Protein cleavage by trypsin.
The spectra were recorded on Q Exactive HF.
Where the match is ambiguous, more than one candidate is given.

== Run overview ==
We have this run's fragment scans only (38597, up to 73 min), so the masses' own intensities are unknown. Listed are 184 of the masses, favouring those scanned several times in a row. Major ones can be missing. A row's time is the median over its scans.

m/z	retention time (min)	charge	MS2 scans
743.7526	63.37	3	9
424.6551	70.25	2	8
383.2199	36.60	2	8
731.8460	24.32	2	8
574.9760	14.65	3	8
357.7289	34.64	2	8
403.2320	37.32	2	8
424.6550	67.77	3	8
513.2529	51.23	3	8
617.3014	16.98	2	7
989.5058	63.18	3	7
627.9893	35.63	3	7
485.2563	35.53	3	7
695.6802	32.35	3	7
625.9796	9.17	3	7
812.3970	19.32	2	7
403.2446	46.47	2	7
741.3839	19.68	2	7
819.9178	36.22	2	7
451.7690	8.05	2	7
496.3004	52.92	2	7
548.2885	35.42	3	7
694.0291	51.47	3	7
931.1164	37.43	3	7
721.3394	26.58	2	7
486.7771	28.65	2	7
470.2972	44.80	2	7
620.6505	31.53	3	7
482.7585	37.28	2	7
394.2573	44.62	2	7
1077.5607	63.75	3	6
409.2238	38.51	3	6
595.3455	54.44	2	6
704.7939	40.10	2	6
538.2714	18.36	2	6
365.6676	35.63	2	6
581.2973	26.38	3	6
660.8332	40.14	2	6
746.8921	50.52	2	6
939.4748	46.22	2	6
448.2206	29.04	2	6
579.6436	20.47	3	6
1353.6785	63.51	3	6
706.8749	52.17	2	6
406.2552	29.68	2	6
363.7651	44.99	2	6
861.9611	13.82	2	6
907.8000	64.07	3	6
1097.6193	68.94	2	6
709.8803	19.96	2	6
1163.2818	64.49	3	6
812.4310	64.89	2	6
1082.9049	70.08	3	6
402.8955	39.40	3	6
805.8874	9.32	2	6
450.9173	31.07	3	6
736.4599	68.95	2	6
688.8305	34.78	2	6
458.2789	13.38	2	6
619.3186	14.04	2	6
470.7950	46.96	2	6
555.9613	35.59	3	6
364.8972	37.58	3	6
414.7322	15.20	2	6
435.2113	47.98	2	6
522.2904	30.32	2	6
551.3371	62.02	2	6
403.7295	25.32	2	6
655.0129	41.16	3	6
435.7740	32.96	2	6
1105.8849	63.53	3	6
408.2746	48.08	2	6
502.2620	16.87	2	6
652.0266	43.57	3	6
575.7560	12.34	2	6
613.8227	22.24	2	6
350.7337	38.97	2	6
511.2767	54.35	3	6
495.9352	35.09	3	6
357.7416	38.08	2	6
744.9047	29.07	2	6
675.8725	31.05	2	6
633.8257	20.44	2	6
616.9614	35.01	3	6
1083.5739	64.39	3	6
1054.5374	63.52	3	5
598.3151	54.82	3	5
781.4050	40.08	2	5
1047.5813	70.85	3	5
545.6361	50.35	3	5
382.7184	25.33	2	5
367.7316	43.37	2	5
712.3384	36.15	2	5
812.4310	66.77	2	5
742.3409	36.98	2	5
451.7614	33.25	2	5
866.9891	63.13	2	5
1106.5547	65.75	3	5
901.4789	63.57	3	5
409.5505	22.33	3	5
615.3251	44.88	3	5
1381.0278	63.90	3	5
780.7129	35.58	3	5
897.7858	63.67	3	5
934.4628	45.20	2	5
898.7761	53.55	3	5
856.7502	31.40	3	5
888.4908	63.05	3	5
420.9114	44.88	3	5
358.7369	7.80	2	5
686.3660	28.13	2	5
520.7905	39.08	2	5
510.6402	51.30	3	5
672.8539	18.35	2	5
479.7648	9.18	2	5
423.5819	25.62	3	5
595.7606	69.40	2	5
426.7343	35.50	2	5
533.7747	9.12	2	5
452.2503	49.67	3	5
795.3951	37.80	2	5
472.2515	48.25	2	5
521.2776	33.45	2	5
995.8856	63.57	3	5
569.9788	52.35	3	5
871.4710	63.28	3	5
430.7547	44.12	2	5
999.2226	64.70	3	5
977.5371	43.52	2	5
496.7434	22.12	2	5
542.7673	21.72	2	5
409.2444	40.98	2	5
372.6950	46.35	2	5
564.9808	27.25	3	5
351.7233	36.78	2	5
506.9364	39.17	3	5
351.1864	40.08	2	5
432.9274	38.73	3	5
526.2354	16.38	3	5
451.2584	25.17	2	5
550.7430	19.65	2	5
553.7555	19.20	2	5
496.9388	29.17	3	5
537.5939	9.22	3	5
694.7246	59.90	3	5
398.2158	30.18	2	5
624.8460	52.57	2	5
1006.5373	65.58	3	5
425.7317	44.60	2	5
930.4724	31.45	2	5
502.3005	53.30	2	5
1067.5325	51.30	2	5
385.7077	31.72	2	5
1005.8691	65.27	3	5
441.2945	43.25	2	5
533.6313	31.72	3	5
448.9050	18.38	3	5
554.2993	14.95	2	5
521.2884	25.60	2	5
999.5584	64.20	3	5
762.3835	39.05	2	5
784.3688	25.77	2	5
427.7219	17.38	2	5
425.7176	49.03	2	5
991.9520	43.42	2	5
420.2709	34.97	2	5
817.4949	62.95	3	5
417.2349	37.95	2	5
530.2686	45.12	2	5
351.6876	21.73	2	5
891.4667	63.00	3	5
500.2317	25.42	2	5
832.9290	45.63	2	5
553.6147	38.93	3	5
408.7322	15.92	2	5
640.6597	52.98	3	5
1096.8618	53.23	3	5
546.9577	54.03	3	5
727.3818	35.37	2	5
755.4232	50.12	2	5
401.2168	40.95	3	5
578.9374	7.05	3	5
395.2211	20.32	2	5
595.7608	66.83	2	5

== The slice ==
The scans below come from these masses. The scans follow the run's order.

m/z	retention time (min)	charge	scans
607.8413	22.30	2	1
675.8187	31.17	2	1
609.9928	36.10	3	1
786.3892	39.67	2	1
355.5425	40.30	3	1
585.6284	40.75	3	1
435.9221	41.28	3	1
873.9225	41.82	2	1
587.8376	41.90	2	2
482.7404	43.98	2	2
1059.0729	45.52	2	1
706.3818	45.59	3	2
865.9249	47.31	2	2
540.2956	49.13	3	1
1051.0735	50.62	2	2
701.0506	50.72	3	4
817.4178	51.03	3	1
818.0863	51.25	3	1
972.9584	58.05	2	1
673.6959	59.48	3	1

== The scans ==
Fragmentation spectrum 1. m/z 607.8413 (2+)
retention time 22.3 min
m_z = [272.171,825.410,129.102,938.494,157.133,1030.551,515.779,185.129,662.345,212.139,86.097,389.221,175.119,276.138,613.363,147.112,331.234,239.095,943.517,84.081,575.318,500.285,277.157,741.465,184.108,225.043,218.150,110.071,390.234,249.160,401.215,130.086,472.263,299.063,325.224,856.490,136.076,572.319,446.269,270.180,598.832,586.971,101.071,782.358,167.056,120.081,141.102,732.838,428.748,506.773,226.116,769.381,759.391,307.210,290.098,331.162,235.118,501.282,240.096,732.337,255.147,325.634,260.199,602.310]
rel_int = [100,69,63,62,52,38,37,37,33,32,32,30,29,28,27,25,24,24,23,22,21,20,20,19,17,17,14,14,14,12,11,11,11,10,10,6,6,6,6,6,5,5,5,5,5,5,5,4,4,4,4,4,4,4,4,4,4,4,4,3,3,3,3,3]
What each peak is: [(175.12, "y1 +R"), (272.17, "y2 +P"), (401.22, "y3 +E"), (500.29, "y4 +V"), (613.36, "y5 +I"), (741.47, "y6 +K"), (856.49, "y7 +D"), (428.75, "y7++"), (1030.55, "y9 +SS"), (515.78, "y9++"), (572.32, "y10++ +L"), (185.13, "b2 +AL"), (602.31, "b6"), (943.52, "b9 +IVE"), (472.26, "b9++"), (255.15, "y2-NH3"), (506.77, "y9-H2O++"), (157.13, "a2"), (598.83, "parent-H2O++"), (290.10, "internal SSD"), (331.16, "internal SDK"), (84.08, "imm K-NH3"), (86.10, "imm L/I")]
Match: ALSSDKIVEPR
Estimated confidence: confident, 99%
Other contenders: none found

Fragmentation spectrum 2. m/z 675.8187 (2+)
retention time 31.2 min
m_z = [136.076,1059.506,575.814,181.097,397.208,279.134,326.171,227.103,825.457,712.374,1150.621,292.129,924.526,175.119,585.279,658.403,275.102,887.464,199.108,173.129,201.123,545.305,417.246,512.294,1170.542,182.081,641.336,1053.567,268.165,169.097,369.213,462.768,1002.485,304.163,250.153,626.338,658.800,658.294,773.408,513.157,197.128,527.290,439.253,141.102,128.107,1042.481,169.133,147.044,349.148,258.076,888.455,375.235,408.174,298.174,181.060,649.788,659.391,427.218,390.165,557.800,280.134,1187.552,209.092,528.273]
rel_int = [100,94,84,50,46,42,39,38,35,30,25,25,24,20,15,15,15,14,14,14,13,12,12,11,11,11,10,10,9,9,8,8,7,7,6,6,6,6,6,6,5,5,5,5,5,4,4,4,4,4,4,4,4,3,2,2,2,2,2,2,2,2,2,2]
What each peak is: [(175.12, "y1 +R"), (304.16, "y2 +E"), (417.25, "y3 +L"), (545.31, "y4 +Q"), (773.41, "y6 +DL"), (887.46, "y7 +N"), (1002.49, "y8 +D"), (1059.51, "y9 +G"), (292.13, "b2 +YQ"), (349.15, "b3 +G"), (527.29, "y4-H2O"), (528.27, "y4-NH3"), (1042.48, "y9-NH3"), (1170.54, "y10-NH3"), (585.28, "y10-H2O++"), (275.10, "b2-NH3"), (136.08, "imm Y")]
Match: YQGDNDLQLER
Estimated confidence: confident, 99%
Other contenders: none found

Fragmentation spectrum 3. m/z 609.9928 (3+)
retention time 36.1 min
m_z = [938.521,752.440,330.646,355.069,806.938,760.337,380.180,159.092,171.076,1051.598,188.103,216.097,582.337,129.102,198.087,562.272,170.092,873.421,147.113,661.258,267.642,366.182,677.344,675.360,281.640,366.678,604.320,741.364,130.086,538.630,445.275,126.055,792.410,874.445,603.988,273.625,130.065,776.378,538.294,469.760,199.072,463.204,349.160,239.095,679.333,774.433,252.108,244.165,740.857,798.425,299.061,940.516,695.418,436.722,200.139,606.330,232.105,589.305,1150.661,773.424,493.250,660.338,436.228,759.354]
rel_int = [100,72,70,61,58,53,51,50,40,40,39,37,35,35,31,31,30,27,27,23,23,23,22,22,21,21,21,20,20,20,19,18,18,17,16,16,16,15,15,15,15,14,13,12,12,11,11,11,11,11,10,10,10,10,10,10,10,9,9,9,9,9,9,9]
What each peak is: [(147.11, "y1 +K"), (445.28, "y4 +NAL"), (582.34, "y5 +H"), (695.42, "y6 +L"), (752.44, "y7 +G"), (938.52, "y8 +W"), (469.76, "y8++"), (1051.60, "y9 +I"), (1150.66, "y10 +V"), (806.94, "y15++"), (538.29, "y15+++"), (216.10, "b2 +QS"), (129.10, "y1-H2O"), (130.09, "y1-NH3"), (798.43, "y15-NH3++"), (198.09, "b2-H2O"), (199.07, "b2-NH3"), (273.63, "b6-H2O++"), (661.26, "b7-NH3"), (330.65, "b7-H2O++"), (759.35, "b8-H2O"), (760.34, "b8-NH3"), (380.18, "b8-H2O++"), (873.42, "b9-NH3"), (436.72, "b9-H2O++"), (740.86, "b14-NH3++"), (776.38, "b15-NH3++"), (188.10, "a2"), (603.99, "parent-H2O+++"), (604.32, "parent-NH3+++"), (252.11, "internal HN"), (349.16, "internal PGGH"), (436.23, "internal LHNA"), (463.20, "internal PGGHN"), (562.27, "internal PGGHNV"), (159.09, "imm W"), (538.63, "y15+++ isotope")]
Match: QSPGGHNVIWGLHNALK
Estimated confidence: possible, 50%
Other contenders: QSPGGHNVIWGIHNALK (possible, 50%)

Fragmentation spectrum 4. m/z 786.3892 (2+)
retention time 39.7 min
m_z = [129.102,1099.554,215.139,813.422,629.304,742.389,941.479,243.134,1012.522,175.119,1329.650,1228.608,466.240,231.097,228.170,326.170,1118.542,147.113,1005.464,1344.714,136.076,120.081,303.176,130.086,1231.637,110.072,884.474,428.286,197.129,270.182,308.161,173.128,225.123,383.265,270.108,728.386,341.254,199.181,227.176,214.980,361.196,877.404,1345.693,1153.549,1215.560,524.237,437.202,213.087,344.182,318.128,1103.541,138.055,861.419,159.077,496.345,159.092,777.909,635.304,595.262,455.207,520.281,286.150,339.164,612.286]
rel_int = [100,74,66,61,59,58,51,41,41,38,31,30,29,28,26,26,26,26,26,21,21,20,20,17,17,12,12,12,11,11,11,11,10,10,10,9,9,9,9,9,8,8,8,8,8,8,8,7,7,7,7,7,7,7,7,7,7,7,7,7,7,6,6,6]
What each peak is: [(175.12, "y1 +R"), (303.18, "y2 +Q"), (466.24, "y3 +Y"), (629.30, "y4 +Y"), (742.39, "y5 +I"), (813.42, "y6 +A"), (941.48, "y7 +Q"), (1012.52, "y8 +A"), (1099.55, "y9 +S"), (1228.61, "y10 +E"), (1329.65, "y11 +T"), (243.13, "b2 +EL"), (344.18, "b3 +T"), (286.15, "y2-NH3"), (612.29, "y4-NH3"), (225.12, "b2-H2O"), (326.17, "b3-H2O"), (455.21, "b4-H2O"), (215.14, "a2"), (159.08, "internal SA"), (213.09, "internal TE-H2O"), (231.10, "internal TE"), (318.13, "internal TES"), (136.08, "imm Y")]
Match: ELTESAQAIYYQR
Estimated confidence: confident, 99%
Other contenders: none found
Looks chimeric with: VKLLIQNQDEMLK [z=2] - y1 147.11, b2 228.17, b3 341.25, y4 520.28, y5 635.30, y7 877.40, y8 1005.46, y10 1231.64, y11 1344.71

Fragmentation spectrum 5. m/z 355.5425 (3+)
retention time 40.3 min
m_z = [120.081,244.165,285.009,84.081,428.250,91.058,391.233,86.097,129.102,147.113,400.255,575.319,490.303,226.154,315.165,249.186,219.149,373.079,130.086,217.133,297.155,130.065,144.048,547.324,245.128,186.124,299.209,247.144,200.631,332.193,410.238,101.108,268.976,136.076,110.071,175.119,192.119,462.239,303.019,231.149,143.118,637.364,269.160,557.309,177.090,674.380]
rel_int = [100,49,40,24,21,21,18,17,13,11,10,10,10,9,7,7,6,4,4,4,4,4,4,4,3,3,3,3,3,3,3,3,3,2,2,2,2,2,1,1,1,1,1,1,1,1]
What each peak is: [(147.11, "y1 +K"), (244.17, "y2 +P"), (391.23, "y3 +F"), (490.30, "y4 +V"), (637.36, "y5 +F"), (186.12, "b2 +KG"), (315.17, "b3 +E"), (428.25, "b4 +I"), (575.32, "b5 +F"), (674.38, "b6 +V"), (129.10, "y1-H2O"), (130.09, "y1-NH3"), (226.15, "y2-H2O"), (297.16, "b3-H2O"), (410.24, "b4-H2O"), (557.31, "b5-H2O"), (101.11, "a1"), (400.26, "a4"), (547.32, "a5"), (217.13, "internal FP-CO"), (219.15, "internal FV-CO"), (245.13, "internal FP"), (247.14, "internal FV"), (84.08, "imm K-NH3"), (86.10, "imm L/I"), (120.08, "imm F")]
Match: KGEIFVFPK
Estimated confidence: confident, 99%
Other contenders: none found

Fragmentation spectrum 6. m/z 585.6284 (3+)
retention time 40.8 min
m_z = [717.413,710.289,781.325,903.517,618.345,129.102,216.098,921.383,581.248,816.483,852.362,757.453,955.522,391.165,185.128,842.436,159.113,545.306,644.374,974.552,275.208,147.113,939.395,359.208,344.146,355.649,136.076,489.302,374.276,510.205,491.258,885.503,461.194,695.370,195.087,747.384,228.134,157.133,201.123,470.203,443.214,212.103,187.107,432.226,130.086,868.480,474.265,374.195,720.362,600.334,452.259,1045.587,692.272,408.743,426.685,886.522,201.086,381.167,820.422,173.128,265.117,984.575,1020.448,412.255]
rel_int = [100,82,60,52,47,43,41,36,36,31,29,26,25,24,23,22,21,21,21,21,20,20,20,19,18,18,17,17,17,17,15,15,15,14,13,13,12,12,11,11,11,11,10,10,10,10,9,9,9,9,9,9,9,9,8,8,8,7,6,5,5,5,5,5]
What each peak is: [(147.11, "y1 +K"), (275.21, "y2 +K"), (374.28, "y3 +V"), (489.30, "y4 +D"), (618.35, "y5 +E"), (717.41, "y6 +V"), (359.21, "y6++"), (816.48, "y7 +V"), (408.74, "y7++"), (195.09, "b2 +HG"), (381.17, "b3 +W"), (510.21, "b4 +E"), (939.40, "b9"), (470.20, "b9++"), (129.10, "y1-H2O"), (130.09, "y1-NH3"), (600.33, "y5-H2O"), (921.38, "b9-H2O"), (461.19, "b9-H2O++"), (1020.45, "b10-H2O"), (344.15, "internal VED"), (443.21, "internal VVED")]
Match: HGWESEAAAVVEDVKK
Estimated confidence: confident, 99%
Other contenders: none found

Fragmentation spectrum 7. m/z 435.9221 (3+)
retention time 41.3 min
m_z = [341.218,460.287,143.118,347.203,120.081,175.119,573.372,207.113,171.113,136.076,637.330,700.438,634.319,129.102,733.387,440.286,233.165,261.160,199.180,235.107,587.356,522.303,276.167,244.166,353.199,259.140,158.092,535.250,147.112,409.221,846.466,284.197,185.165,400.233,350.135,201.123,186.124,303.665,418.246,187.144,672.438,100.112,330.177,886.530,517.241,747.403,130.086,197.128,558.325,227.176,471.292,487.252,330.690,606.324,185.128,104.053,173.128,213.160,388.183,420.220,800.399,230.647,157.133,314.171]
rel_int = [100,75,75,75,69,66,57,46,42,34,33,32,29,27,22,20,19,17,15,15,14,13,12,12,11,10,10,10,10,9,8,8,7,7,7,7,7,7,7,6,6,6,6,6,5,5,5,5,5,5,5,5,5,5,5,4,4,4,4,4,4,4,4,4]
What each peak is: [(175.12, "y1 +R"), (276.17, "y2 +T"), (347.20, "y3 +A"), (460.29, "y4 +I"), (230.65, "y4++"), (573.37, "y5 +L"), (672.44, "y6 +V"), (886.53, "y8 +DV"), (235.11, "b2 +FS"), (420.22, "b4 +GK"), (535.25, "b5 +D"), (634.32, "b6 +V"), (733.39, "b7 +V"), (846.47, "b8 +L"), (158.09, "y1-NH3"), (259.14, "y2-NH3"), (330.18, "y3-NH3"), (517.24, "b5-H2O"), (207.11, "a2"), (606.32, "a6"), (157.13, "internal IA-CO"), (185.13, "internal IA"), (185.17, "internal VL-CO"), (186.12, "internal GK"), (199.18, "internal LI-CO"), (213.16, "internal VL"), (227.18, "internal LI"), (314.17, "internal DVV"), (388.18, "internal SGKD"), (120.08, "imm F")]
Match: FSGKDVVLIATR
Estimated confidence: confident, 99%
Other contenders: none found

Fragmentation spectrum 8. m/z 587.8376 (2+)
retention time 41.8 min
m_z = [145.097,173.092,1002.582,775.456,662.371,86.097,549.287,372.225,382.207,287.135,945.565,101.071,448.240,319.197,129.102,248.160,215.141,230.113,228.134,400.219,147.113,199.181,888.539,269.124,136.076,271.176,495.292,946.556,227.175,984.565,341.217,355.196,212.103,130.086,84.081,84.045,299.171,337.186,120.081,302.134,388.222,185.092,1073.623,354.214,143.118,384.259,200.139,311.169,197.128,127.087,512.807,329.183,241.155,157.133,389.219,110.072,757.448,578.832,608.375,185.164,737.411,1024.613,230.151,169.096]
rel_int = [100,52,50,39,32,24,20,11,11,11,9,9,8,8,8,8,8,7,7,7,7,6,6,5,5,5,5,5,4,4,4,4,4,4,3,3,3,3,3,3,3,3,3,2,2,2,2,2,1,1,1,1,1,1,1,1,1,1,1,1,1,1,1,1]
What each peak is: [(147.11, "y1 +K"), (248.16, "y2 +T"), (319.20, "y3 +A"), (448.24, "y4 +E"), (549.29, "y5 +T"), (662.37, "y6 +L"), (775.46, "y7 +L"), (888.54, "y8 +L"), (945.57, "y9 +G"), (1002.58, "y10 +G"), (1073.62, "y11 +A"), (173.09, "b2 +TA"), (230.11, "b3 +G"), (287.14, "b4 +G"), (400.22, "b5 +L"), (129.10, "y1-H2O"), (130.09, "y1-NH3"), (230.15, "y2-H2O"), (757.45, "y7-H2O"), (984.57, "y10-H2O"), (212.10, "b3-H2O"), (269.12, "b4-H2O"), (382.21, "b5-H2O"), (495.29, "b6-H2O"), (608.38, "b7-H2O"), (145.10, "a2"), (372.23, "a5"), (578.83, "parent-H2O++"), (199.18, "internal LL-CO"), (227.18, "internal LL"), (228.13, "internal GGL"), (299.17, "internal AGGL"), (302.13, "internal TEA"), (341.22, "internal GGLL"), (84.05, "imm E-H2O"), (84.08, "imm K-NH3"), (86.10, "imm L/I")]
Match: TAGGLLLTEATK
Estimated confidence: confident, 99%
Other contenders: none found

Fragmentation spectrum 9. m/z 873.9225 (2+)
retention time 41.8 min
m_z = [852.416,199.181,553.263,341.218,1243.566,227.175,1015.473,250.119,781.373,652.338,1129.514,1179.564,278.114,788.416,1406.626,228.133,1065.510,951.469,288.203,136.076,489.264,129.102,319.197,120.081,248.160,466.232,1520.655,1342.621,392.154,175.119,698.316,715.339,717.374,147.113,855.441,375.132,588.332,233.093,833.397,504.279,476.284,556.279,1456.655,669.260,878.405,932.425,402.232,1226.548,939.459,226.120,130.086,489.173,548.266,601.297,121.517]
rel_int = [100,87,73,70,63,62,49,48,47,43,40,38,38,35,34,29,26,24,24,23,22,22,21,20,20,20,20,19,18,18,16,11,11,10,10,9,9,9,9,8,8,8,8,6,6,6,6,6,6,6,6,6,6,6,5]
What each peak is: [(147.11, "y1 +K"), (248.16, "y2 +T"), (319.20, "y3 +A"), (466.23, "y4 +M(+15.99)"), (553.26, "y5 +S"), (652.34, "y6 +V"), (781.37, "y7 +E"), (852.42, "y8 +A"), (1015.47, "y9 +Y"), (1129.51, "y10 +N"), (1243.57, "y11 +N"), (1406.63, "y12 +Y"), (1520.66, "y13 +N"), (227.18, "b2 +LL"), (341.22, "b3 +N"), (504.28, "b4 +Y"), (129.10, "y1-H2O"), (130.09, "y1-NH3"), (402.23, "y4-CH4SO"), (489.26, "y5-CH4SO"), (588.33, "y6-CH4SO"), (717.37, "y7-CH4SO"), (788.42, "y8-CH4SO"), (1179.56, "y11-CH4SO"), (1226.55, "y11-NH3"), (1342.62, "y12-CH4SO"), (601.30, "b5-NH3"), (715.34, "b6-NH3"), (878.41, "b7-NH3"), (199.18, "a2"), (476.28, "a4"), (228.13, "internal LN"), (250.12, "internal NY-CO"), (278.11, "internal NY"), (392.15, "internal NYN"), (136.08, "imm Y")]
Match: LLNYNNYAEVSM(+15.99)ATK
Estimated confidence: confident, 99%
Other contenders: none found

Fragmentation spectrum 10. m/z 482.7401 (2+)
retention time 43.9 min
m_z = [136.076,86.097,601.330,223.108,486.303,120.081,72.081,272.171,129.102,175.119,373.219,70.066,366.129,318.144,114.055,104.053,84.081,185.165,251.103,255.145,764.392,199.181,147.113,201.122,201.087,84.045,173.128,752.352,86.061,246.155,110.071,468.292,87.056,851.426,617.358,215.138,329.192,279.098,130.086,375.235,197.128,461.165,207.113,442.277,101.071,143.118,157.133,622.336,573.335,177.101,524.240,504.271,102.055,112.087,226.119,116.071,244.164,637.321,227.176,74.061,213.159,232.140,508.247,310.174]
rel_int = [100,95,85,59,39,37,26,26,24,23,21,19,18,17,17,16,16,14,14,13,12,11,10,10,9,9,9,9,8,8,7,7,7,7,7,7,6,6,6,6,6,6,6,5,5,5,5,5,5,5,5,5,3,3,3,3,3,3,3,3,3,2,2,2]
What each peak is: [(175.12, "y1 +R"), (272.17, "y2 +P"), (373.22, "y3 +T"), (486.30, "y4 +L"), (601.33, "y5 +D"), (764.39, "y6 +Y"), (201.09, "b2 +AE"), (255.15, "y2-NH3"), (468.29, "y4-H2O"), (461.17, "b4-H2O"), (197.13, "internal LT-H2O"), (215.14, "internal LT"), (251.10, "internal YD-CO"), (279.10, "internal YD"), (70.07, "imm P"), (74.06, "imm T"), (84.05, "imm E-H2O"), (86.10, "imm L/I"), (102.06, "imm E"), (112.09, "imm R-NH3"), (136.08, "imm Y")]
Match: AEYDLTPR
Estimated confidence: confident, 99%
Other contenders: none found

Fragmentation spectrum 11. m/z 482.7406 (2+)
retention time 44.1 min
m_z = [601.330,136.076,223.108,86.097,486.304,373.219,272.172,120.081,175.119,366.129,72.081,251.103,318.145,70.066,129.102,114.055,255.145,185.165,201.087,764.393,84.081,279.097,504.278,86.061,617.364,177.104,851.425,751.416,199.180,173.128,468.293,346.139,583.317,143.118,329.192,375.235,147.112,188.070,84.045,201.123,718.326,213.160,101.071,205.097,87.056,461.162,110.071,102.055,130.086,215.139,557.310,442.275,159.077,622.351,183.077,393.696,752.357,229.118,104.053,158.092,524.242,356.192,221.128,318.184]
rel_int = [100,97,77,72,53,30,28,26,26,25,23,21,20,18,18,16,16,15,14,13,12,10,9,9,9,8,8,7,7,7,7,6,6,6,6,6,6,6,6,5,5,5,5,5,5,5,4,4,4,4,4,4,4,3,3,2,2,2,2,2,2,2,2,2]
The same precursor as scan 10 and at about the same time. The peaks in common include scan 10's b2, y1, y2, y3, y4, y5 and y6.
What each peak is: [(175.12, "y1 +R"), (272.17, "y2 +P"), (373.22, "y3 +T"), (486.30, "y4 +L"), (601.33, "y5 +D"), (764.39, "y6 +Y"), (201.09, "b2 +AE"), (158.09, "y1-NH3"), (255.15, "y2-NH3"), (356.19, "y3-NH3"), (468.29, "y4-H2O"), (583.32, "y5-H2O"), (183.08, "b2-H2O"), (346.14, "b3-H2O"), (201.12, "internal DL-CO"), (215.14, "internal LT"), (229.12, "internal DL"), (251.10, "internal YD-CO"), (279.10, "internal YD"), (70.07, "imm P"), (84.05, "imm E-H2O"), (86.10, "imm L/I"), (102.06, "imm E"), (136.08, "imm Y")]
Match: AEYDLTPR
Estimated confidence: confident, 98%
Other contenders: none found

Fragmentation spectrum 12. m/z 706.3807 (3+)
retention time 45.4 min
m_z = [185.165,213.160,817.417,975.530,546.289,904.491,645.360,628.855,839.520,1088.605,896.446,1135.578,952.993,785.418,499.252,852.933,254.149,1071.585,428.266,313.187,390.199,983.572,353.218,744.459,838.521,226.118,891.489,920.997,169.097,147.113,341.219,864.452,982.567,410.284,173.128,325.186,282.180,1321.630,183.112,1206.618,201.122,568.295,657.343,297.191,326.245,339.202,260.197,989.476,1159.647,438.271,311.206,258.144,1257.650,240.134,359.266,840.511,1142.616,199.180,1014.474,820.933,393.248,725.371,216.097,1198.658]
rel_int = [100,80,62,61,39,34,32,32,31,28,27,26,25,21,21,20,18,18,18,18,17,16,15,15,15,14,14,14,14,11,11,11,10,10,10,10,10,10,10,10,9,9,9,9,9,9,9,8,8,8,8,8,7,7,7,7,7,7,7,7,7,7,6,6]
What each peak is: [(147.11, "y1 +K"), (390.20, "y3 +NE"), (546.29, "y5 +GV"), (645.36, "y6 +V"), (891.49, "y8 +FV"), (1135.58, "y10 +PM(+15.99)"), (568.30, "y10++"), (1206.62, "y11 +A"), (725.37, "y13++ +KD"), (817.42, "y15++ +PS"), (852.93, "y16++ +A"), (896.45, "y17++ +S"), (952.99, "y18++ +I"), (213.16, "b2 +VI"), (326.25, "b3 +I"), (982.57, "b10"), (258.14, "y2-H2O"), (1071.59, "y10-CH4SO"), (1142.62, "y11-CH4SO"), (1257.65, "y12-CH4SO"), (785.42, "y15-CH4SO++"), (820.93, "y16-CH4SO++"), (864.45, "y17-CH4SO++"), (921.00, "y18-CH4SO++"), (185.17, "a2"), (169.10, "internal AP"), (173.13, "internal IS-CO"), (183.11, "internal IS-H2O"), (201.12, "internal IS"), (313.19, "internal PSK"), (499.25, "internal PSKDA")]
Match: VIISAPSKDAPM(+15.99)FVVGVNEK
Estimated confidence: confident, 99%
Other contenders: none found

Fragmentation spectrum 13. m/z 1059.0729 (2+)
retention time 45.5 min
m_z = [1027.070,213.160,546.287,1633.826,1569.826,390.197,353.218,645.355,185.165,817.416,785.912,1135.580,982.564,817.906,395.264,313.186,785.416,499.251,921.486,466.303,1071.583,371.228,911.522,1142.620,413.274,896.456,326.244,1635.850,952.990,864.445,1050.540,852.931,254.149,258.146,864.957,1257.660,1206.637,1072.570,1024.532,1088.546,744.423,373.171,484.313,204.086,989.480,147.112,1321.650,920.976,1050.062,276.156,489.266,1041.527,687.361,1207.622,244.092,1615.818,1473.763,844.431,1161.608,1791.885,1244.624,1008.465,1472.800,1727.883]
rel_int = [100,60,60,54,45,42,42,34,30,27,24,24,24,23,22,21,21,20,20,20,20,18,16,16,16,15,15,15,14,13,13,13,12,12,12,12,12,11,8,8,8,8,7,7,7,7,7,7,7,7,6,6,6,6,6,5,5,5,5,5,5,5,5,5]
Same neutral mass as scan 12, at another charge and at about the same time. Recurring here: that scan's y3, y5, y6, y10, y15++, y16++, y17++ and y18++.
What each peak is: [(147.11, "y1 +K"), (276.16, "y2 +E"), (390.20, "y3 +N"), (489.27, "y4 +V"), (546.29, "y5 +G"), (645.36, "y6 +V"), (744.42, "y7 +V"), (1135.58, "y10 +PM(+15.99)F"), (1321.65, "y12 +DA"), (1633.83, "y15 +PSK"), (817.42, "y15++"), (852.93, "y16++ +A"), (1791.89, "y17 +S"), (896.46, "y17++"), (952.99, "y18++ +I"), (213.16, "b2 +VI"), (326.24, "b3 +I"), (413.27, "b4 +S"), (484.31, "b5 +A"), (911.52, "b9"), (982.56, "b10 +A"), (687.36, "b13++ +PM(+15.99)F"), (1472.80, "b14 +V"), (921.49, "b18++"), (258.15, "y2-H2O"), (373.17, "y3-NH3"), (1071.58, "y10-CH4SO"), (1142.62, "y11-CH4SO"), (1569.83, "y15-CH4SO"), (1615.82, "y15-H2O"), (785.42, "y15-CH4SO++"), (844.43, "y16-NH3++"), (864.45, "y17-CH4SO++"), (395.26, "b4-H2O"), (466.30, "b5-H2O"), (185.17, "a2"), (1027.07, "parent-CH4SO++"), (1050.06, "parent-H2O++"), (1050.54, "parent-NH3++"), (244.09, "internal NE"), (313.19, "internal PSK"), (499.25, "internal PSKDA"), (785.91, "y15-CH4SO++ isotope")]
Match: VIISAPSKDAPM(+15.99)FVVGVNEK
Estimated confidence: confident, 99%
Other contenders: none found

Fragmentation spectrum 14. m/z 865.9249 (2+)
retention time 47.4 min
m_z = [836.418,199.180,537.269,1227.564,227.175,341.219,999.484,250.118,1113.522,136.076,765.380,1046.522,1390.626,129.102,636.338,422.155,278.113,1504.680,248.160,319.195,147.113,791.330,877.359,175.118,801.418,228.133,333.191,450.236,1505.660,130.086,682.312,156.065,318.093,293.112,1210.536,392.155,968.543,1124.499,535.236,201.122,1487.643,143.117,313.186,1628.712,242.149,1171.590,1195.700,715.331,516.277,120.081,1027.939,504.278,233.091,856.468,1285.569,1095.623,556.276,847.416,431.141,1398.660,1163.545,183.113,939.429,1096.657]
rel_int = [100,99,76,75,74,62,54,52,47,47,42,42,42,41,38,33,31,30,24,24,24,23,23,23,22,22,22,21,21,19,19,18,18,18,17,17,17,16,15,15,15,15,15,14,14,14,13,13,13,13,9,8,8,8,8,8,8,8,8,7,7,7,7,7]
Against scan 9, the neutral mass is about 16.00 Da lighter. Recurring here: that scan's b2, b3, b4, y1, y2 and y3. Moved by the same mass: scan 9's y4 to 450.24, y5 to 537.27, y6 to 636.34, y7 to 765.38, y8 to 836.42.
What each peak is: [(147.11, "y1 +K"), (248.16, "y2 +T"), (319.20, "y3 +A"), (450.24, "y4 +M"), (537.27, "y5 +S"), (636.34, "y6 +V"), (765.38, "y7 +E"), (836.42, "y8 +A"), (999.48, "y9 +Y"), (1113.52, "y10 +N"), (1227.56, "y11 +N"), (1390.63, "y12 +Y"), (1504.68, "y13 +N"), (227.18, "b2 +LL"), (341.22, "b3 +N"), (504.28, "b4 +Y"), (129.10, "y1-H2O"), (130.09, "y1-NH3"), (1210.54, "y11-NH3"), (1487.64, "y13-NH3"), (199.18, "a2"), (228.13, "internal LN"), (250.12, "internal NY-CO"), (278.11, "internal NY"), (392.16, "internal NYN"), (136.08, "imm Y")]
Match: LLNYNNYAEVSMATK
Estimated confidence: confident, 99%
Other contenders: none found

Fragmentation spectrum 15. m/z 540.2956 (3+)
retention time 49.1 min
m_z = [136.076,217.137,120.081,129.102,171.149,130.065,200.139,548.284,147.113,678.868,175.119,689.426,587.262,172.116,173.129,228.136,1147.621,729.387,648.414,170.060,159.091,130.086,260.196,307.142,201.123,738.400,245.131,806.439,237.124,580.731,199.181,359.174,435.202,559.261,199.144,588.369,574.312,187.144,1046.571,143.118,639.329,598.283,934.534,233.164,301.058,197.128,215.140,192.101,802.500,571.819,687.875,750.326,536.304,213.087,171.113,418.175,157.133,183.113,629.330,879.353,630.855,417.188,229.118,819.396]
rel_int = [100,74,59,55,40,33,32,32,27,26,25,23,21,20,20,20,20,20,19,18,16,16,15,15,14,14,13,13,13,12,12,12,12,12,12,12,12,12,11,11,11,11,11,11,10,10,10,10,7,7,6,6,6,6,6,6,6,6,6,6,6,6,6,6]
What each peak is: [(147.11, "y1 +K"), (260.20, "y2 +L"), (588.37, "y5 +AEK"), (802.50, "y7 +LT"), (1046.57, "y9 +DE"), (1147.62, "y10 +T"), (574.31, "y10++"), (630.86, "y11++ +L"), (687.88, "y12++ +N"), (245.13, "b2 +MI"), (359.17, "b3 +N"), (129.10, "y1-H2O"), (130.09, "y1-NH3"), (678.87, "y12-H2O++"), (217.14, "a2")]
Match: MINLTDELTAEKLK
Estimated confidence: confident, 99%
Other contenders: none found

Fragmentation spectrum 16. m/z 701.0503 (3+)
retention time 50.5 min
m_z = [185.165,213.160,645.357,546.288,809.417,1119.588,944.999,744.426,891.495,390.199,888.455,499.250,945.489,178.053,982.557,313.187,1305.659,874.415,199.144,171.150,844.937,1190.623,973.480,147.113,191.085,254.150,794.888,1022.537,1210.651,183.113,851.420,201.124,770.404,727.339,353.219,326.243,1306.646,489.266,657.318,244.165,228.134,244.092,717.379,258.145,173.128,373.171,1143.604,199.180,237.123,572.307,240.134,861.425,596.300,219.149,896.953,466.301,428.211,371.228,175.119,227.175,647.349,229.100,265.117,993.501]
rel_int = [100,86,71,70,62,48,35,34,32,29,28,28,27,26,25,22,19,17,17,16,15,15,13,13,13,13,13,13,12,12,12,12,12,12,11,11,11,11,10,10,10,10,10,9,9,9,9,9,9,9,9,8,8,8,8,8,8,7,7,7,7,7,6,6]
Relative to scan 12, the neutral mass is about 15.99 Da lighter. Recurring here: that scan's b2, b3, b10, y1, y3, y5, y6 and y8. Moved by the same mass, divided by the ion's charge: scan 12's y10 to 1119.59, y11 to 1190.62, y13++ to 717.38, y15++ to 809.42, y16++ to 844.94.
What each peak is: [(147.11, "y1 +K"), (390.20, "y3 +NE"), (489.27, "y4 +V"), (546.29, "y5 +G"), (645.36, "y6 +V"), (744.43, "y7 +V"), (891.50, "y8 +F"), (1022.54, "y9 +M"), (1119.59, "y10 +P"), (1190.62, "y11 +A"), (1305.66, "y12 +D"), (717.38, "y13++ +K"), (809.42, "y15++ +PS"), (844.94, "y16++ +A"), (888.46, "y17++ +S"), (945.00, "y18++ +I"), (213.16, "b2 +VI"), (326.24, "b3 +I"), (982.56, "b10"), (1210.65, "b12 +PM"), (258.15, "y2-H2O"), (373.17, "y3-NH3"), (466.30, "b5-H2O"), (185.17, "a2"), (171.15, "internal VV-CO"), (173.13, "internal IS-CO"), (183.11, "internal IS-H2O"), (199.14, "internal VV"), (199.18, "internal II-CO"), (201.12, "internal IS"), (227.18, "internal II"), (229.10, "internal PM"), (244.09, "internal NE"), (313.19, "internal PSK"), (428.21, "internal PSKD"), (499.25, "internal PSKDA"), (596.30, "internal PSKDAP")]
Match: VIISAPSKDAPMFVVGVNEK
Estimated confidence: confident, 99%
Other contenders: none found

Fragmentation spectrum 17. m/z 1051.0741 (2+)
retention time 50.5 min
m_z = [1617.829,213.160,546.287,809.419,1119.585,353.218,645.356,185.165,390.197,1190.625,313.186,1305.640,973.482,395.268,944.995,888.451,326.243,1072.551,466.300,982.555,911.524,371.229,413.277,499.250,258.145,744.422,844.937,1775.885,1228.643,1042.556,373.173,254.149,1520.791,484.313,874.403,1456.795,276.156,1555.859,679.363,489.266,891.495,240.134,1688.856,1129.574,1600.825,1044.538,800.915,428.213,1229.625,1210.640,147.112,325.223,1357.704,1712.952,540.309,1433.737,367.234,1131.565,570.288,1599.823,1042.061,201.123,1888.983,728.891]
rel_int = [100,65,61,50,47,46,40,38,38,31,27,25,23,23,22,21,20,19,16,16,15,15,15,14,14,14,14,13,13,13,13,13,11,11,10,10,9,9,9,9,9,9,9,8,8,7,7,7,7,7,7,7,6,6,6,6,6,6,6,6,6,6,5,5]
Same neutral mass as scan 16, in a different charge state and at about the same time. Recurring here: that scan's y8, y10, y11, y12, y15++, y16++, y17++ and y18++.
What each peak is: [(147.11, "y1 +K"), (276.16, "y2 +E"), (390.20, "y3 +N"), (489.27, "y4 +V"), (546.29, "y5 +G"), (645.36, "y6 +V"), (744.42, "y7 +V"), (891.50, "y8 +F"), (1119.59, "y10 +PM"), (1190.63, "y11 +A"), (1305.64, "y12 +D"), (1433.74, "y13 +K"), (1520.79, "y14 +S"), (1617.83, "y15 +P"), (809.42, "y15++"), (1688.86, "y16 +A"), (844.94, "y16++"), (1775.89, "y17 +S"), (888.45, "y17++"), (1888.98, "y18 +I"), (945.00, "y18++"), (213.16, "b2 +VI"), (326.24, "b3 +I"), (413.28, "b4 +S"), (484.31, "b5 +A"), (911.52, "b9"), (982.56, "b10 +A"), (540.31, "b11++ +P"), (1210.64, "b12 +M"), (1357.70, "b13 +F"), (679.36, "b13++"), (1456.80, "b14 +V"), (728.89, "b14++"), (1555.86, "b15 +V"), (258.15, "y2-H2O"), (373.17, "y3-NH3"), (1599.82, "y15-H2O"), (395.27, "b4-H2O"), (466.30, "b5-H2O"), (185.17, "a2"), (1042.06, "parent-H2O++"), (1042.56, "parent-NH3++"), (201.12, "internal IS"), (313.19, "internal PSK"), (428.21, "internal PSKD"), (499.25, "internal PSKDA"), (1600.83, "y15-H2O isotope")]
Match: VIISAPSKDAPMFVVGVNEK
Estimated confidence: confident, 99%
Other contenders: none found

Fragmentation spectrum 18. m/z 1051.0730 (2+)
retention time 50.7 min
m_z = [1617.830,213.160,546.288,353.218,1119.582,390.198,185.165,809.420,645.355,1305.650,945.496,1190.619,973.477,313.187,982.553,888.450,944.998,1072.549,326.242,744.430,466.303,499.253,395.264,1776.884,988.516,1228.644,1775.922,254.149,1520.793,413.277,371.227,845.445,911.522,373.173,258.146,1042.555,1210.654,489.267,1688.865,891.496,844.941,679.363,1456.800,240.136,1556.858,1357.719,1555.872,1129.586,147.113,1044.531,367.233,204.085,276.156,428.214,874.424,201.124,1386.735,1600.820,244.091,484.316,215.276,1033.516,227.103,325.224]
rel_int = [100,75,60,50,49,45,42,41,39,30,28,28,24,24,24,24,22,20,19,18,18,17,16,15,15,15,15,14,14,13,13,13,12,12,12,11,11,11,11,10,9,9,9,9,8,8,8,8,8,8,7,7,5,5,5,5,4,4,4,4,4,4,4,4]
Same precursor as scan 17 and at about the same time. The peaks in common include that scan's y14, y15, y15++, y16, y16++, y17, y17++ and y18++.
What each peak is: [(147.11, "y1 +K"), (276.16, "y2 +E"), (390.20, "y3 +N"), (489.27, "y4 +V"), (546.29, "y5 +G"), (645.36, "y6 +V"), (744.43, "y7 +V"), (891.50, "y8 +F"), (1119.58, "y10 +PM"), (1190.62, "y11 +A"), (1305.65, "y12 +D"), (1520.79, "y14 +SK"), (1617.83, "y15 +P"), (809.42, "y15++"), (1688.87, "y16 +A"), (844.94, "y16++"), (1775.92, "y17 +S"), (888.45, "y17++"), (945.00, "y18++ +I"), (213.16, "b2 +VI"), (326.24, "b3 +I"), (413.28, "b4 +S"), (484.32, "b5 +A"), (911.52, "b9"), (982.55, "b10 +A"), (1210.65, "b12 +PM"), (1357.72, "b13 +F"), (679.36, "b13++"), (1456.80, "b14 +V"), (1555.87, "b15 +V"), (258.15, "y2-H2O"), (373.17, "y3-NH3"), (1600.82, "y15-NH3"), (395.26, "b4-H2O"), (466.30, "b5-H2O"), (185.17, "a2"), (1042.56, "parent-NH3++"), (201.12, "internal IS"), (244.09, "internal NE"), (313.19, "internal PSK"), (428.21, "internal PSKD"), (499.25, "internal PSKDA"), (845.45, "y16++ isotope"), (945.50, "y18++ isotope")]
Match: VIISAPSKDAPMFVVGVNEK
Estimated confidence: confident, 99%
Other contenders: none found

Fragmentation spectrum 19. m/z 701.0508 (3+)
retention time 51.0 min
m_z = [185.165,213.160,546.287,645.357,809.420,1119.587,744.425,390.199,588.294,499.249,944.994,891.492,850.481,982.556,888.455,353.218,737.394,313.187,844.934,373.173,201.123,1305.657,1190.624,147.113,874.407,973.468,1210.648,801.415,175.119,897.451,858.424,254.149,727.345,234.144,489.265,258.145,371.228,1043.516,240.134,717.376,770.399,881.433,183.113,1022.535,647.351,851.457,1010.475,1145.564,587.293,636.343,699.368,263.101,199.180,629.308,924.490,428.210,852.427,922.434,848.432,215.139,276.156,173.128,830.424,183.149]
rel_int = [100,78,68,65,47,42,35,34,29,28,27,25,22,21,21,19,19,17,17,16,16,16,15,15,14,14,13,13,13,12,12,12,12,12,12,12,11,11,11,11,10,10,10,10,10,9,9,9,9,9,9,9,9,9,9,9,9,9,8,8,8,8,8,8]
The same neutral mass as scan 18, in a different charge state and at about the same time. Recurring here: scan 18's y8, y10, y11, y12, y15++, y16++, y17++ and y18++.
What each peak is: [(147.11, "y1 +K"), (276.16, "y2 +E"), (390.20, "y3 +N"), (489.27, "y4 +V"), (546.29, "y5 +G"), (645.36, "y6 +V"), (744.43, "y7 +V"), (891.49, "y8 +F"), (1022.54, "y9 +M"), (1119.59, "y10 +P"), (1190.62, "y11 +A"), (1305.66, "y12 +D"), (717.38, "y13++ +K"), (809.42, "y15++ +PS"), (844.93, "y16++ +A"), (888.46, "y17++ +S"), (944.99, "y18++ +I"), (213.16, "b2 +VI"), (982.56, "b10"), (1210.65, "b12 +PM"), (258.15, "y2-H2O"), (373.17, "y3-NH3"), (185.17, "a2"), (173.13, "internal IS-CO"), (183.11, "internal IS-H2O"), (201.12, "internal IS"), (313.19, "internal PSK"), (428.21, "internal PSKD"), (499.25, "internal PSKDA")]
Match: VIISAPSKDAPMFVVGVNEK
Estimated confidence: confident, 99%
Other contenders: none found
Looks chimeric with: LKEVEAVC(+57.02)NPIITAVYQR [z=3] - y1 175.12, b3 371.23, y5 636.34, y6 737.39, y7 850.48, b9 1043.52

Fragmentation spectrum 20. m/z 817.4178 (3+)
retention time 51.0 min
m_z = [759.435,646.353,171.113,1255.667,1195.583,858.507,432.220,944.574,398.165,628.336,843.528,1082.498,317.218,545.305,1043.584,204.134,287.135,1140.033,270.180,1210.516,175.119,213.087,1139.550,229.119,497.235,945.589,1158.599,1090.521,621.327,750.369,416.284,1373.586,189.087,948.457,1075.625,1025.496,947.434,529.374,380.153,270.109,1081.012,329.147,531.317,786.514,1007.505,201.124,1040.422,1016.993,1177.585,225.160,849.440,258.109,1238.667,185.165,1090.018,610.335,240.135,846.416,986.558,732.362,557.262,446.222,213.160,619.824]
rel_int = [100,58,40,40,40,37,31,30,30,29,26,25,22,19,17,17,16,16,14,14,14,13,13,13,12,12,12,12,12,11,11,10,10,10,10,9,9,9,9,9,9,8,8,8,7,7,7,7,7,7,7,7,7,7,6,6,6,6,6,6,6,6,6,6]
What each peak is: [(175.12, "y1 +R"), (432.22, "y4 +GAE"), (545.31, "y5 +I"), (646.35, "y6 +T"), (759.44, "y7 +I"), (858.51, "y8 +V"), (986.56, "y9 +Q"), (1043.58, "y10 +G"), (1255.67, "y12 +PD"), (628.34, "y12++"), (189.09, "b2 +TS"), (446.22, "b5 +SAV"), (1082.50, "b10"), (1195.58, "b11 +L"), (846.42, "b16++"), (287.14, "y2-NH3"), (619.82, "y12-NH3++"), (258.11, "b3-H2O"), (329.15, "b4-H2O"), (557.26, "b6-H2O"), (1177.59, "b11-H2O"), (171.11, "internal AV"), (185.17, "internal VI-CO"), (201.12, "internal VE-CO"), (213.09, "internal PD"), (213.16, "internal VI"), (229.12, "internal VE"), (270.11, "internal PDG"), (398.17, "internal PDGQ"), (497.24, "internal PDGQV")]
Match: TSSAVEKSYELPDGQVITIGAER
Estimated confidence: confident, 98%
Other contenders: none found

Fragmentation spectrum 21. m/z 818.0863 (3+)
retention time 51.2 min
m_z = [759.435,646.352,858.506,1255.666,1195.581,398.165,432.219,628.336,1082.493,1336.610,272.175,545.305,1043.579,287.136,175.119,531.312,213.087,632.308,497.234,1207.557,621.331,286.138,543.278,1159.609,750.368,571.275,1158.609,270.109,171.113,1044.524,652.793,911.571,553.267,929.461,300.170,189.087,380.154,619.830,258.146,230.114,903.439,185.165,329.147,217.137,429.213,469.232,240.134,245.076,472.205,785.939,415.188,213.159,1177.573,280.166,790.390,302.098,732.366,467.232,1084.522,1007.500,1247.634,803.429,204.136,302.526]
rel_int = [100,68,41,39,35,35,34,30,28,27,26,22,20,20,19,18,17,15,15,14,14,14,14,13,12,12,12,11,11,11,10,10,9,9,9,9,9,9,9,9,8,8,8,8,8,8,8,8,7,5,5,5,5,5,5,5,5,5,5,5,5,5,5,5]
What each peak is: [(175.12, "y1 +R"), (432.22, "y4 +GAE"), (545.31, "y5 +I"), (646.35, "y6 +T"), (759.44, "y7 +I"), (858.51, "y8 +V"), (1043.58, "y10 +GQ"), (1158.61, "y11 +D"), (1255.67, "y12 +P"), (628.34, "y12++"), (189.09, "b2 +TS"), (790.39, "b8"), (1082.49, "b10 +YE"), (1195.58, "b11 +L"), (287.14, "y2-NH3"), (415.19, "y4-NH3"), (619.83, "y12-NH3++"), (329.15, "b4-H2O"), (1177.57, "b11-H2O"), (171.11, "internal AV"), (185.17, "internal VI-CO"), (213.09, "internal PD"), (213.16, "internal VI"), (240.13, "internal EK-H2O"), (258.15, "internal EK"), (270.11, "internal PDG"), (398.17, "internal PDGQ"), (497.23, "internal PDGQV"), (1159.61, "y11 isotope")]
Match: TSSAVEKSYELPDGQVITIGAER at M+2
Estimated confidence: confident, 98%
Other contenders: none found

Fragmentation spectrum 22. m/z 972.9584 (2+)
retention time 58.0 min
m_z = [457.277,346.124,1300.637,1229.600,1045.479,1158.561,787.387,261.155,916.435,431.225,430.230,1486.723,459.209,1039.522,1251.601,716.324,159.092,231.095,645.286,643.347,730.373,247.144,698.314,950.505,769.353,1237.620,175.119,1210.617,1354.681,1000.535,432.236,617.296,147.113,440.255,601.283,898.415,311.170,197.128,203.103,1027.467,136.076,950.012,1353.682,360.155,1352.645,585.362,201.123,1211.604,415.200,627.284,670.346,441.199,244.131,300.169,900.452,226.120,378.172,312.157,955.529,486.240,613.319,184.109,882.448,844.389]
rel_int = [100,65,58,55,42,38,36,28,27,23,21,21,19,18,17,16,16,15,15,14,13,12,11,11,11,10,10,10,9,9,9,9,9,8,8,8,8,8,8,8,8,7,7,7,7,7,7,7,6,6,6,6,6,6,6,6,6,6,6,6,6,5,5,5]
What each peak is: [(147.11, "y1 +K"), (261.16, "y2 +N"), (457.28, "y4 +PV"), (643.35, "y6 +GE"), (730.37, "y7 +S"), (787.39, "y8 +G"), (916.44, "y9 +E"), (1045.48, "y10 +E"), (1158.56, "y11 +L"), (1229.60, "y12 +A"), (1300.64, "y13 +A"), (1486.72, "y14 +W"), (231.10, "b2 +TE"), (346.12, "b3 +D"), (459.21, "b4 +L"), (645.29, "b5 +W"), (716.32, "b6 +A"), (900.45, "b8 +AL"), (244.13, "y2-NH3"), (440.26, "y4-NH3"), (1027.47, "y10-H2O"), (441.20, "b4-H2O"), (698.31, "b6-H2O"), (769.35, "b7-H2O"), (203.10, "a2"), (617.30, "a5"), (197.13, "internal PV"), (300.17, "internal LW"), (311.17, "internal PVN"), (415.20, "internal DLW"), (159.09, "imm W")]
Match: TEDLWAALEEGSGEPVNK
Estimated confidence: confident, 99%
Other contenders: none found

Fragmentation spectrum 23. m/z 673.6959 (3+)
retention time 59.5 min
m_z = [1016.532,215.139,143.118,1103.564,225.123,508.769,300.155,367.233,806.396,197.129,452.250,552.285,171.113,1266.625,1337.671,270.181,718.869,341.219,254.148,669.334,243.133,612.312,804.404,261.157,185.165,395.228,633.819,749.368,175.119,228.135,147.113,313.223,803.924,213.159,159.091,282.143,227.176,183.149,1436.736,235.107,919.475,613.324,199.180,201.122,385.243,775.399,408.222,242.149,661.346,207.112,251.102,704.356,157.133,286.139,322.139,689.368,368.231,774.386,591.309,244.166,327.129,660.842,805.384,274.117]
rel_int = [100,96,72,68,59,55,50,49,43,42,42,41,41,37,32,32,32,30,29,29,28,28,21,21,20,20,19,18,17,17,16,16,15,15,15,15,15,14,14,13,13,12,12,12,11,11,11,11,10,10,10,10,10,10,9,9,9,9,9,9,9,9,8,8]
What each peak is: [(147.11, "y1 +K"), (261.16, "y3 +GG"), (408.22, "y4 +F"), (612.31, "y6 +GF"), (749.37, "y7 +H"), (806.40, "y8 +G"), (919.48, "y9 +L"), (1016.53, "y10 +P"), (508.77, "y10++"), (1103.56, "y11 +S"), (552.29, "y11++"), (1266.63, "y12 +Y"), (633.82, "y12++"), (1337.67, "y13 +A"), (669.33, "y13++"), (1436.74, "y14 +V"), (718.87, "y14++"), (775.40, "y15++ +I"), (803.92, "y16++ +G"), (243.13, "b2 +EL"), (300.16, "b3 +G"), (225.12, "b2-H2O"), (282.14, "b3-H2O"), (395.23, "b4-H2O"), (452.25, "b5-H2O"), (215.14, "a2"), (143.12, "internal LG-CO"), (171.11, "internal LG"), (185.17, "internal IV-CO"), (207.11, "internal AY-CO"), (213.16, "internal IV"), (228.14, "internal GIG"), (235.11, "internal AY"), (251.10, "internal YS"), (270.18, "internal GIV"), (322.14, "internal AYS"), (341.22, "internal LGIG")]
Match: ELGIGIVAYSPLGHGFFGGK
Estimated confidence: confident, 99%
Other contenders: none found

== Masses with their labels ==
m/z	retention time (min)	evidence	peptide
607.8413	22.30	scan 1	ALSSDKIVEPR
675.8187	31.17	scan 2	YQGDNDLQLER
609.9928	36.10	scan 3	QSPGGHNVIWGLHNALK (I or L uncertain)
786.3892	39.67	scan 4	ELTESAQAIYYQR
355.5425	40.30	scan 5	KGEIFVFPK
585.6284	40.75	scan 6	HGWESEAAAVVEDVKK
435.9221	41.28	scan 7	FSGKDVVLIATR
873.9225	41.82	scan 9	LLNYNNYAEVSM(+15.99)ATK
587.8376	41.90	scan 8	TAGGLLLTEATK
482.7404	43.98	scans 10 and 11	AEYDLTPR
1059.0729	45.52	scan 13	VIISAPSKDAPM(+15.99)FVVGVNEK
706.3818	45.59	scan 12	VIISAPSKDAPM(+15.99)FVVGVNEK
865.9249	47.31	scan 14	LLNYNNYAEVSMATK
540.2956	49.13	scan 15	MINLTDELTAEKLK
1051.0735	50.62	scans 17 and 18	VIISAPSKDAPMFVVGVNEK
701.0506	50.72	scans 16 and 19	VIISAPSKDAPMFVVGVNEK
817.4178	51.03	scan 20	TSSAVEKSYELPDGQVITIGAER
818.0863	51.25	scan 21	TSSAVEKSYELPDGQVITIGAER at M+2
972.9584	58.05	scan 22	TEDLWAALEEGSGEPVNK
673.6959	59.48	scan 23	ELGIGIVAYSPLGHGFFGGK